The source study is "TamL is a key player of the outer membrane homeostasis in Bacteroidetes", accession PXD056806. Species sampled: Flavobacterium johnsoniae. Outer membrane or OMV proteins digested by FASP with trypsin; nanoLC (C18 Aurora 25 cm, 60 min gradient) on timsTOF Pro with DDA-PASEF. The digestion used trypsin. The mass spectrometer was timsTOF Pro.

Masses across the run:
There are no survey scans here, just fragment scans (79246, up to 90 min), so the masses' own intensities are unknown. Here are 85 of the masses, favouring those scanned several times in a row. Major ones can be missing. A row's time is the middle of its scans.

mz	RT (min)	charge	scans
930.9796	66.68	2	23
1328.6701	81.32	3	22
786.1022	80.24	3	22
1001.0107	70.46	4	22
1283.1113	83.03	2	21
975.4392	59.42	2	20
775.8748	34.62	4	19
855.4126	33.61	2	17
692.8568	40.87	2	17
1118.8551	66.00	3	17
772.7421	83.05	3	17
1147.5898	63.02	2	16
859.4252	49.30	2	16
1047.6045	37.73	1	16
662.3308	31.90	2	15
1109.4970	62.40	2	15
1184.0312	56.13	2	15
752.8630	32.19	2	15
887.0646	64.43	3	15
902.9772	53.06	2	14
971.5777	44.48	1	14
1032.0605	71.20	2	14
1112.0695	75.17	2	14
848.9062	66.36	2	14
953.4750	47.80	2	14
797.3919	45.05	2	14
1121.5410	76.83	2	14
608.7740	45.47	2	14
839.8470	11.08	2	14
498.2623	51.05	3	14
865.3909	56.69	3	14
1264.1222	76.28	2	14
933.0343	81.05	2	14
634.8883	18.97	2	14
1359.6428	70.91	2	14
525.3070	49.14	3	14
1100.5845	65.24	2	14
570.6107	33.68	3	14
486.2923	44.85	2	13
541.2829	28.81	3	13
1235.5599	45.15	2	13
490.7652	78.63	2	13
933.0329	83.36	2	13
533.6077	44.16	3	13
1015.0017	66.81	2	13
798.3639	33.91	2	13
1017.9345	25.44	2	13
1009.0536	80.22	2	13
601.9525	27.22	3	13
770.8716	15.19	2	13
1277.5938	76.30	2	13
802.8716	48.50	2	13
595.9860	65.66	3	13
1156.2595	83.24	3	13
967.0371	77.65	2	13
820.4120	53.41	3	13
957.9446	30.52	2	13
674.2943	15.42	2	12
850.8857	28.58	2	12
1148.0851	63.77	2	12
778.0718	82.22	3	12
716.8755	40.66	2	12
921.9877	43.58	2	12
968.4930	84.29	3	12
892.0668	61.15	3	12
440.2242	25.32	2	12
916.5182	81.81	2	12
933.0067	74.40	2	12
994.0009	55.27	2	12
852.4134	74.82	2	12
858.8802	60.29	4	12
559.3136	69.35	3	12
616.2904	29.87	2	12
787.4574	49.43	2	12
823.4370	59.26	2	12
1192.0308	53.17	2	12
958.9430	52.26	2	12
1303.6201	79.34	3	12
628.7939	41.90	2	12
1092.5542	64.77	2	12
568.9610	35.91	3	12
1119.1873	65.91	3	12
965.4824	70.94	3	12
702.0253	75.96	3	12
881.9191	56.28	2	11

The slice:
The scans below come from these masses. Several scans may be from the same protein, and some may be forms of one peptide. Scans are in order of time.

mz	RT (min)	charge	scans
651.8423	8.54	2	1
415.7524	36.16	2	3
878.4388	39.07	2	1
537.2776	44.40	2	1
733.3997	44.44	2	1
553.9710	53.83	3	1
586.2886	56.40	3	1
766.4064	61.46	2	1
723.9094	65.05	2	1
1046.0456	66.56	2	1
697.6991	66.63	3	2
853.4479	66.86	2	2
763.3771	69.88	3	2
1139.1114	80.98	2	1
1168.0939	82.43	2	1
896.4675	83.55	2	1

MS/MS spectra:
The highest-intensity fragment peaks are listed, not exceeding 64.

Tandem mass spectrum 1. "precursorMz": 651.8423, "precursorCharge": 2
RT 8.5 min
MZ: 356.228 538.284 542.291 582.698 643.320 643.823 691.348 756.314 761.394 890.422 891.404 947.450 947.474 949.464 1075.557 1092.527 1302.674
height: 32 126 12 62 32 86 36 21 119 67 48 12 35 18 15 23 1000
Rank 1: NIKGEASVNNTR
Probability correct: 90%
Other contenders: none close
Protein: SusC-like TonB-dependent receptor (Fjoh_4194, A5FC74)
Peak annotations: 1302.674 [precursor], 538.284 [y10^2], 761.394 [y7], 890.422 [y8], 356.228 [b3], 643.320 [precursor-NH3^2], 1075.557 [y10], 542.291 [b5], 947.450 [y9]

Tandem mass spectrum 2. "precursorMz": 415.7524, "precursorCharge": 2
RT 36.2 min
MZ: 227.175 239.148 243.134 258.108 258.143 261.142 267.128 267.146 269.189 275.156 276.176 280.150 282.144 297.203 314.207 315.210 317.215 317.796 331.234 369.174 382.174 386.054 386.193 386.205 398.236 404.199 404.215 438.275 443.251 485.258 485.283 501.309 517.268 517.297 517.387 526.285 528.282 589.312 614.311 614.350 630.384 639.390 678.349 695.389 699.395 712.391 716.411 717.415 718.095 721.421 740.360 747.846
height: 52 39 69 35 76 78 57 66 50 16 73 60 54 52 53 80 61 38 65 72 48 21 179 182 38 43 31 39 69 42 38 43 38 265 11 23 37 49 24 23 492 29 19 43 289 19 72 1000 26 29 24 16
Rank 1: ISLLEQK
Probability correct: 80%
Other contenders: ISILEQK, 10%
Protein: HTH cro/C1-type domain-containing protein (Fjoh_1876, A5FIQ7)
Peak annotations for the leading candidate: 717.415 [y6], 630.384 [y5], 517.297 [y4], 386.205 [y3-H2O], 258.143 [y2-NH3], 243.134 [internal LE], 443.251 [internal SLLE], 314.207 [b3], 227.175 [internal LL], 258.108 [internal EQ], 404.215 [y3]

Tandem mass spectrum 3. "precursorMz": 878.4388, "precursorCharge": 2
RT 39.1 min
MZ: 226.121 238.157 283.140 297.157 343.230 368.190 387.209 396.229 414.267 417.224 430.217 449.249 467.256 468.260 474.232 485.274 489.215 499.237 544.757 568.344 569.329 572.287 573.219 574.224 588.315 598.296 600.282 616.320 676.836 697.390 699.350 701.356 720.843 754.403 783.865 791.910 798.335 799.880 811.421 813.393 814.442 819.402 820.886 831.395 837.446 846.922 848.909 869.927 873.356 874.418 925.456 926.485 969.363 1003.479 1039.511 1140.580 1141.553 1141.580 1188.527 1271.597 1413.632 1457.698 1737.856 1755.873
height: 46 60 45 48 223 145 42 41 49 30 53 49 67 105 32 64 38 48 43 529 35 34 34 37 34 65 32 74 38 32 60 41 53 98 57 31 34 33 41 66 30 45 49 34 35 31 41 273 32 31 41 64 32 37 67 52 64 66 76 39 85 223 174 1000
Rank 1: AAGVSVMTNNGGEPGAPVK
Probability correct: 99%
Other contenders: none close
Protein: SusC-like TonB-dependent receptor (Fjoh_4194, A5FC74)
Peak annotations: 568.344 [y6], 869.927 [precursor-NH3^2], 343.230 [y3], 1457.698 [y15], 368.190 [b5-H2O], 754.403 [y8], 1413.632 [b16], 1188.527 [b13], 616.320 [b7], 467.256 [b6-H2O], 1039.511 [y11], 813.393 [b9-H2O], 1141.580 [y12 M+1], 598.296 [b7-H2O], 485.274 [b6], 699.350 [b8-H2O], 720.843 [y15-NH3^2], 1140.580 [y12], 414.267 [y4], 811.421 [y9], 925.456 [y10], 1271.597 [y13], 676.836 [y14-H2O^2], 588.315 [a7], 831.395 [b9], 697.390 [y7]

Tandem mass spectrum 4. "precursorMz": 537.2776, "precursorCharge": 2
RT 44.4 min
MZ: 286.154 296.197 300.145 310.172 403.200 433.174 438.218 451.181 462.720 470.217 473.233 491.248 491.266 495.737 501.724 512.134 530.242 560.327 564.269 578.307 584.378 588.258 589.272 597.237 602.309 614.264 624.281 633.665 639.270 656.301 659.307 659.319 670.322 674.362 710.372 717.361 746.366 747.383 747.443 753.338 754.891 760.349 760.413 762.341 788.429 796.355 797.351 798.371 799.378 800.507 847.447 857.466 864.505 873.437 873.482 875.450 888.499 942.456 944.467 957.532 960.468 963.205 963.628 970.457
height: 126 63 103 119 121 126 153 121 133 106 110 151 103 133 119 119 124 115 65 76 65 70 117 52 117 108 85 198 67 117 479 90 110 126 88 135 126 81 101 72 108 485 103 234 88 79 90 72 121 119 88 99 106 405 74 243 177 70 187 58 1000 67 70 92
Rank 1: ISITADYYK
Probability correct: 99%
Other contenders: none close
Protein: SusC-like TonB-dependent receptor (Fjoh_4194, A5FC74)
Peak annotations: 960.468 [y8], 760.349 [y6], 659.307 [y5], 873.437 [y7], 746.366 [b7-H2O], 451.181 [internal TADY], 310.172 [y2], 473.233 [y3], 588.258 [y4], 942.456 [y8-H2O], 296.197 [b3-H2O]

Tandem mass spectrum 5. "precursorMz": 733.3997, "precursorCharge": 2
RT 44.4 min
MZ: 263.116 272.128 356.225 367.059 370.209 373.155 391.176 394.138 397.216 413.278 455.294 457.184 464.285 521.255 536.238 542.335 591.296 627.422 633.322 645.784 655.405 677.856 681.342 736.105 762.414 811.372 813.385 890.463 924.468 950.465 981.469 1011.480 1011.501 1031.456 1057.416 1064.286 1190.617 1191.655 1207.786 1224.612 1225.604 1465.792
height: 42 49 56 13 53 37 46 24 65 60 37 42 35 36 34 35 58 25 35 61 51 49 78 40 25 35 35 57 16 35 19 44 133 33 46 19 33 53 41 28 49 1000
Rank 1: LKNVSLGYSLDEK
Probability correct: 99%
Other contenders: none close
Protein: SusC-like TonB-dependent receptor (Fjoh_4194, A5FC74)
Peak annotations: 1011.501 [y9], 591.296 [y5], 356.225 [b3], 655.405 [b6], 391.176 [y3], 455.294 [b4], 542.335 [b5], 811.372 [y7], 1190.617 [b11], 1224.612 [y11], 924.468 [y8]

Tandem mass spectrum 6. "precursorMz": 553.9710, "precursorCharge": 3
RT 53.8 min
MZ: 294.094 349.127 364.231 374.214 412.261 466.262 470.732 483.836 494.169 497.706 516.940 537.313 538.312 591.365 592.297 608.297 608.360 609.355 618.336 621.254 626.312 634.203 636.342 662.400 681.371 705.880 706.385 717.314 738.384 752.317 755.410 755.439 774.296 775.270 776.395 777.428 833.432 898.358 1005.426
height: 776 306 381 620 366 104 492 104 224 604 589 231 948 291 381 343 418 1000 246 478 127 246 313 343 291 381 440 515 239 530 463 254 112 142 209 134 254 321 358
Rank 1: LHLLNADQFAAYRK
Probability correct: 99%
Other contenders: none close
Protein: SusC-like TonB-dependent receptor (Fjoh_4194, A5FC74)
Peak annotations: 755.410 [y6], 608.360 [y5], 364.231 [b3], 592.297 [y10^2], 662.400 [b6], 591.365 [b5], 738.384 [y6-NH3], 537.313 [y4], 777.428 [b7]

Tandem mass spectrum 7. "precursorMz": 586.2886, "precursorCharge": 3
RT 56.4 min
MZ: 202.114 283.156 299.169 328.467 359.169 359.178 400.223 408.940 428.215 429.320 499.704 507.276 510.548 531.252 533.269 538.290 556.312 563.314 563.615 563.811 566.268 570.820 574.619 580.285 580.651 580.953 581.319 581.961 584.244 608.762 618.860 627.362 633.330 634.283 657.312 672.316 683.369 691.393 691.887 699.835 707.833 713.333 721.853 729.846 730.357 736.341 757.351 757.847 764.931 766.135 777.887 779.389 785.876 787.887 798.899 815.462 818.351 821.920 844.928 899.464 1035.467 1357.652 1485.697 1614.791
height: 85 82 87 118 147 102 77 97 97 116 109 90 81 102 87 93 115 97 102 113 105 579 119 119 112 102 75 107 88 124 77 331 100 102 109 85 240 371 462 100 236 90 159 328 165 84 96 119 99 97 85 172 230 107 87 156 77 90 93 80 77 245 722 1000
Rank 1: unknown

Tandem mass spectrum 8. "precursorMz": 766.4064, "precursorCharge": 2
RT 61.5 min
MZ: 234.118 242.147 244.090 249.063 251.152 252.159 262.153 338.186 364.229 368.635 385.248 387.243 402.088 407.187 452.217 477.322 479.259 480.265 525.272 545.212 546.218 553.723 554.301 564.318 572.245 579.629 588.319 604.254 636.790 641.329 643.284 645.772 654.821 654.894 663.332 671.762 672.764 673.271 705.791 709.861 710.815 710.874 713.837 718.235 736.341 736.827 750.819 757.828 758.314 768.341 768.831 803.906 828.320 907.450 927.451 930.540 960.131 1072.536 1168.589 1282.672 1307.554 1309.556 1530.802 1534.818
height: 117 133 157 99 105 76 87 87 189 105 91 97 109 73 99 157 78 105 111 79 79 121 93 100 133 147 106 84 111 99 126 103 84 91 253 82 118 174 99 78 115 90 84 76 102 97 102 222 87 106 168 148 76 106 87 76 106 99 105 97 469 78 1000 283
Rank 1: LHLLNADQFAAYR
Probability correct: 90%
Other contenders: none close
Protein: SusC-like TonB-dependent receptor (Fjoh_4194, A5FC74)
Peak annotations: 364.229 [b3], 477.322 [b4], 251.152 [b2], 480.265 [y4], 1168.589 [y10], 641.329 [y11^2], 338.186 [y2], 709.861 [y12^2]

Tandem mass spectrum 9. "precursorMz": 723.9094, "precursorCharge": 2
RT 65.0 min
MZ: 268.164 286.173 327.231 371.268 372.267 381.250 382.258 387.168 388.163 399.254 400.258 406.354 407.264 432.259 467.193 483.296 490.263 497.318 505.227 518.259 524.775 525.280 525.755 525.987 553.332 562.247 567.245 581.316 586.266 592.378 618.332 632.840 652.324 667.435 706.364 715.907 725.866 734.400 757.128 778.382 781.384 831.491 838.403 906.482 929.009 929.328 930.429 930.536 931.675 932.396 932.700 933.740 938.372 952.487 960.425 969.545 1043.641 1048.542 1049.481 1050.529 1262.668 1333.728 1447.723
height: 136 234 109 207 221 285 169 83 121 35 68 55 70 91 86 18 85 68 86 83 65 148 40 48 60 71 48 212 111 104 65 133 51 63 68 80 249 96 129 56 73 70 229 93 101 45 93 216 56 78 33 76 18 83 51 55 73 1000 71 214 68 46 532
Rank 1: IATIPIGYADGISR
Probability correct: 90%
Other contenders: none close
Protein: Alanine racemase (Fjoh_1318, A5FKC2)
Peak annotations: 1048.542 [y10], 381.250 [b4-H2O], 286.173 [b3], 838.403 [y8], 581.316 [y11^2], 371.268 [a4], 268.164 [b3-H2O], 432.259 [y4], 781.384 [y7], 1262.668 [y12], 524.775 [y10^2], 618.332 [y6], 1333.728 [y13], 399.254 [b4]

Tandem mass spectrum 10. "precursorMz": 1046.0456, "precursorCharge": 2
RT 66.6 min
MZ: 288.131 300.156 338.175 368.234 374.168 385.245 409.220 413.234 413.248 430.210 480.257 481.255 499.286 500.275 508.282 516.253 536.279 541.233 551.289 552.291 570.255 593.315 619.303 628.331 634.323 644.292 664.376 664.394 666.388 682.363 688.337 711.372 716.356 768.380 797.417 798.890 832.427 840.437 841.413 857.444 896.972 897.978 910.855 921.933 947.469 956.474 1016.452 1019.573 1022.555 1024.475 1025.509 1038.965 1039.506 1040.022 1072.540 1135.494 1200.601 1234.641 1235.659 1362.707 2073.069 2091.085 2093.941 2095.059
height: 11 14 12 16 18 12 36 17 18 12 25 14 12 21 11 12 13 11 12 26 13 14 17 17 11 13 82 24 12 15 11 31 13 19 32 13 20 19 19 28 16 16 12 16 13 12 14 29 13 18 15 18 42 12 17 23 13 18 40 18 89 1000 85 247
Rank 1: EGIISQTGAGGTGAAGVIAAAYR
Probability correct: 99%
Other contenders: none close
Protein: SusC-like TonB-dependent receptor (Fjoh_4194, A5FC74)
Peak annotations: 2091.085 [precursor], 664.376 [y6], 409.220 [y3], 711.372 [b7-H2O], 1019.573 [y11], 857.444 [b9], 552.291 [y12-NH3^2], 480.257 [y4], 500.275 [b5], 768.380 [b8-H2O], 1362.707 [y16], 1234.641 [y14], 413.234 [b4], 628.331 [b6], 1072.540 [b12], 300.156 [b3], 1200.601 [b14], 385.245 [a4], 551.289 [y5]

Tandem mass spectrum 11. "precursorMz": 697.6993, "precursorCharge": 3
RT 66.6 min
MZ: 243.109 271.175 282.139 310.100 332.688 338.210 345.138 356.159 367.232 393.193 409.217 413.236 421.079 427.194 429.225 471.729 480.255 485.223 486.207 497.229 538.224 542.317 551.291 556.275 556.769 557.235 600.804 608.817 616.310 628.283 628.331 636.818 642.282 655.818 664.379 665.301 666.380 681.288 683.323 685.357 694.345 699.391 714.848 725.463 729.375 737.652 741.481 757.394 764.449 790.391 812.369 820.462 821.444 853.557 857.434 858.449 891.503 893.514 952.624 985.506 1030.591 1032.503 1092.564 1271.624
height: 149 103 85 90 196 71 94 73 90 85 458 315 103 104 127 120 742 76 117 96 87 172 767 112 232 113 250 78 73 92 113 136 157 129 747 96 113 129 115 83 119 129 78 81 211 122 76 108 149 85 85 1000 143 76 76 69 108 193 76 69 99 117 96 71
The same neutral mass as scan 10, in a different charge state and at about the same time. The peaks in common include scan 10's b4, b6, b9, y3, y4, y5 and y6.
Rank 1: EGIISQTGAGGTGAAGVIAAAYR
Probability correct: 90%
Other contenders: none close
Protein: SusC-like TonB-dependent receptor (Fjoh_4194, A5FC74)
Peak annotations: 820.462 [y8], 551.291 [y5], 664.379 [y6], 480.255 [y4], 409.217 [y3], 413.236 [b4], 729.375 [b7], 332.688 [y6^2], 243.109 [internal GAGG], 628.331 [b6], 891.503 [y9], 608.817 [y14-H2O^2], 857.434 [b9], 1271.624 [b15]

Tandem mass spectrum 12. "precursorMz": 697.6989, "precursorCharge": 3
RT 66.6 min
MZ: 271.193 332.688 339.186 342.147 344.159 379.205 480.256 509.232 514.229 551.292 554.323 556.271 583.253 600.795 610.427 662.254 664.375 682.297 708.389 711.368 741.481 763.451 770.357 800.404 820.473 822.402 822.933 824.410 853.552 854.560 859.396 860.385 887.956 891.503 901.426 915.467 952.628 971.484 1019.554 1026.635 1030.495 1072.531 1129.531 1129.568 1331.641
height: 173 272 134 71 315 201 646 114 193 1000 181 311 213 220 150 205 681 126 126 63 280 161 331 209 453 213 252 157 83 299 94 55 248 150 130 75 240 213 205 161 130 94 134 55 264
Same precursor as scan 11 and at about the same time. Shared peaks include scan 11's y4, y5, y6, y6^2, y8 and y9.
Rank 1: EGIISQTGAGGTGAAGVIAAAYR
Probability correct: 90%
Other contenders: none close
Protein: SusC-like TonB-dependent receptor (Fjoh_4194, A5FC74)
Peak annotations: 551.292 [y5], 664.375 [y6], 480.256 [y4], 820.473 [y8], 332.688 [y6^2], 887.956 [y20-NH3^2], 971.484 [b11], 1019.554 [y11], 763.451 [y7], 891.503 [y9], 1129.531 [b13], 1072.531 [b12], 711.368 [b7-H2O]

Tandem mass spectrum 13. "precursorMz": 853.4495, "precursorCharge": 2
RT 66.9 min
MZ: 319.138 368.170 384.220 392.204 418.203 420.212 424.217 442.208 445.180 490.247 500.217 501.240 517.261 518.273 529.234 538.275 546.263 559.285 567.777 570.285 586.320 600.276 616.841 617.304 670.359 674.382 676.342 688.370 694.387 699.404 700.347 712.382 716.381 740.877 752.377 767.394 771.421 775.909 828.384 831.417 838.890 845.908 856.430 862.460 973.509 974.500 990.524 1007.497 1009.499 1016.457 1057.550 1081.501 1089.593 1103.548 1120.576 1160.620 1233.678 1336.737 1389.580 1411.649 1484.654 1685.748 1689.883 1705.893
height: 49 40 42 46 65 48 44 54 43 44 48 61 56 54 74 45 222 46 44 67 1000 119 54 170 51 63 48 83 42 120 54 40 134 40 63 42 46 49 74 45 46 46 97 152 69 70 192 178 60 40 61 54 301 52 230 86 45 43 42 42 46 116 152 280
Rank 1: GVQNFAVQYIPENVK
Probability correct: 90%
Other contenders: none close
Protein: Alanine racemase (Fjoh_1318, A5FKC2)
Peak annotations: 586.320 [y5], 1089.593 [y9], 1705.893 [precursor], 1120.576 [b10], 546.263 [b5], 990.524 [y8], 1007.497 [b9], 617.304 [b6], 862.460 [y7], 699.404 [y6], 600.276 [b6-NH3], 1160.620 [y10], 529.234 [b5-NH3], 518.273 [a5], 1103.548 [b10-NH3]

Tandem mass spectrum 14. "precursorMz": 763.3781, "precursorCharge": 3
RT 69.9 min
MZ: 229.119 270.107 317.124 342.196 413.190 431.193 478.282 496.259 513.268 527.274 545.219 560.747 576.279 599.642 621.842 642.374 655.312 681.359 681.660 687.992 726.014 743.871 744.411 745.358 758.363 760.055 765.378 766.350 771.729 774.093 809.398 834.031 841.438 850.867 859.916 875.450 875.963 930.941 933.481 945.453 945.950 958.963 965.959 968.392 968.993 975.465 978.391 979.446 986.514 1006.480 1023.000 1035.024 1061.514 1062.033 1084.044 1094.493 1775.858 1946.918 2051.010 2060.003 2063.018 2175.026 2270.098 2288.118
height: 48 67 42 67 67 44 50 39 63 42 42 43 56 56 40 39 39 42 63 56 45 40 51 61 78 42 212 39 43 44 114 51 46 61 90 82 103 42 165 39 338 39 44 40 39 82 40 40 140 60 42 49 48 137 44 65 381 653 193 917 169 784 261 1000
Rank 1: IDLGNGTMEDQKFELSSIYK
Probability correct: 99%
Other contenders: none close
Protein: Hypothetical lipoprotein (Fjoh_4206, A5FC53)
Peak annotations: 2288.118 [precursor], 2060.003 [y18], 2175.026 [y19], 1946.918 [y17], 1775.858 [y15], 986.514 [y8], 809.398 [y13^2], 859.916 [y14^2], 342.196 [b3], 513.268 [b5], 229.119 [b2], 621.842 [y10^2], 743.871 [y12^2], 945.453 [y16^2]

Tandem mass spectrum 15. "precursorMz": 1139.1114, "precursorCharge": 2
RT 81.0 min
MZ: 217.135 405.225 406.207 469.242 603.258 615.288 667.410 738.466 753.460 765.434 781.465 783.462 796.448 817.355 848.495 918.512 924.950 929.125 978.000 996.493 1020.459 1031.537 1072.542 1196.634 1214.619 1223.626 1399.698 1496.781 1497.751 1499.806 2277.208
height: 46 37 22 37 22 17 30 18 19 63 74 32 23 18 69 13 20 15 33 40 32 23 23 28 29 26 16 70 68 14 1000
Rank 1: LPIMVLNPESTSFPSIIQYK
Probability correct: 60%
Other contenders: none close
Protein: Alanine racemase (Fjoh_1318, A5FKC2), if the peptide is right
Peak annotations: 781.465 [b7], 1496.781 [y13], 848.495 [y7], 667.410 [b6], 1399.698 [y12]

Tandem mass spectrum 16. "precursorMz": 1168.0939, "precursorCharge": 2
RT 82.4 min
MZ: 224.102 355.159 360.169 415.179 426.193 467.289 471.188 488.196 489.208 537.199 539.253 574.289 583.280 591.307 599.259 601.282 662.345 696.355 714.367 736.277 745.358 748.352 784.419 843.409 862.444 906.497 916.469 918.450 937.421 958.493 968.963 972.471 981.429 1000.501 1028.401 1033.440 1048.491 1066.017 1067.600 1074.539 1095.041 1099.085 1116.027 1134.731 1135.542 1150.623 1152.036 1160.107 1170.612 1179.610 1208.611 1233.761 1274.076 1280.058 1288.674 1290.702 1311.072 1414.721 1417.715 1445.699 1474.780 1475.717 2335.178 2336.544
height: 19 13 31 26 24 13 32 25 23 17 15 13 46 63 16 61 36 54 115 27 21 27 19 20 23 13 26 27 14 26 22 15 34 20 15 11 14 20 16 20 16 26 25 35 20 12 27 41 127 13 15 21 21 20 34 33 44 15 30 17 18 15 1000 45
Rank 1: EGDSVIIFGESPTVIEMAEALK
Probability correct: 90%
Other contenders: none close
Protein: Alanine racemase (Fjoh_1318, A5FKC2)
Peak annotations: 714.367 [b7], 601.282 [b6], 696.355 [b7-H2O], 662.345 [y6], 1288.674 [y12], 1417.715 [y13], 918.450 [b9], 488.196 [b5], 1095.041 [y21-NH3^2]

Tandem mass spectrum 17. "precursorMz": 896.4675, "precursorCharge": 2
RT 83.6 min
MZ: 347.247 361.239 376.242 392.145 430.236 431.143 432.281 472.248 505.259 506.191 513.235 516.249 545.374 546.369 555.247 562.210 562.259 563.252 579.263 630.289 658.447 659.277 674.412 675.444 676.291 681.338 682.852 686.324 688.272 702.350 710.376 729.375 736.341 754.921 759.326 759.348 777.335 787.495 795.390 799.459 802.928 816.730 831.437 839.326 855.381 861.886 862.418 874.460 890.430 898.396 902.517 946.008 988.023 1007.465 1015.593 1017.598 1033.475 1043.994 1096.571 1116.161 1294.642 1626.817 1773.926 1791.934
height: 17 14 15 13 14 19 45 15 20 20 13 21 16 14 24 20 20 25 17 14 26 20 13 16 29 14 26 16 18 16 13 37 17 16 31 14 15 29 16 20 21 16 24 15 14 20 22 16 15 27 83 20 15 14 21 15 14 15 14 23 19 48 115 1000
Rank 1: LGFEDNTIDELIATLK
Probability correct: 99%
Other contenders: none close
Protein: Alanine racemase (Fjoh_1318, A5FKC2)
Peak annotations: 1791.934 [precursor], 902.517 [y8], 432.281 [y4], 729.375 [y13-NH3^2], 759.326 [b7-H2O], 787.495 [y7], 676.291 [b6], 658.447 [y6], 1015.593 [y9], 659.277 [b6-NH3], 562.259 [b5], 545.374 [y5], 777.335 [b7], 890.430 [b8], 361.239 [y3]

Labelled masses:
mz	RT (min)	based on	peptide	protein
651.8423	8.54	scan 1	NIKGEASVNNTR	SusC-like TonB-dependent receptor (A5FC74)
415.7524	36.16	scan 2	ISLLEQK (I or L uncertain)	HTH cro/C1-type domain-containing protein (A5FIQ7)
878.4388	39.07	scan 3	AAGVSVMTNNGGEPGAPVK	SusC-like TonB-dependent receptor (A5FC74)
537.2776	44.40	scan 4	ISITADYYK	SusC-like TonB-dependent receptor (A5FC74)
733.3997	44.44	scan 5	LKNVSLGYSLDEK	SusC-like TonB-dependent receptor (A5FC74)
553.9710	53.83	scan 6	LHLLNADQFAAYRK	SusC-like TonB-dependent receptor (A5FC74)
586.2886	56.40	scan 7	unassigned	-
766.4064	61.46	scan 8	LHLLNADQFAAYR	SusC-like TonB-dependent receptor (A5FC74)
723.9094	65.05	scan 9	IATIPIGYADGISR	Alanine racemase (A5FKC2)
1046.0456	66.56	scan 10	EGIISQTGAGGTGAAGVIAAAYR	SusC-like TonB-dependent receptor (A5FC74)
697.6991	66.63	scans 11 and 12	EGIISQTGAGGTGAAGVIAAAYR	SusC-like TonB-dependent receptor (A5FC74)
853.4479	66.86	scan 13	GVQNFAVQYIPENVK	Alanine racemase (A5FKC2)
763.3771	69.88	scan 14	IDLGNGTMEDQKFELSSIYK	Hypothetical lipoprotein (A5FC53)
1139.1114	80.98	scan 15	LPIMVLNPESTSFPSIIQYK (uncertain)	Alanine racemase (A5FKC2), if the peptide is right
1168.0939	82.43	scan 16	EGDSVIIFGESPTVIEMAEALK	Alanine racemase (A5FKC2)
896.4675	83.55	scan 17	LGFEDNTIDELIATLK	Alanine racemase (A5FKC2)

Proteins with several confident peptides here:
- Scans 1, 3, 4, 5, 6, 8, 10, 11 and 12: 7 peptides of SusC-like TonB-dependent receptor (Fjoh_4194, A5FC74). These scans cover residues 153-171, 257-270, 359-381, 466-477, 681-689 and 921-933 of its 1000 residues.
- Scans 9, 13, 16 and 17: 4 peptides of Alanine racemase (Fjoh_1318, A5FKC2). These scans cover residues 64-78, 591-606, 730-743 and 781-802 of its 822 residues. Scan 15 may belong here too.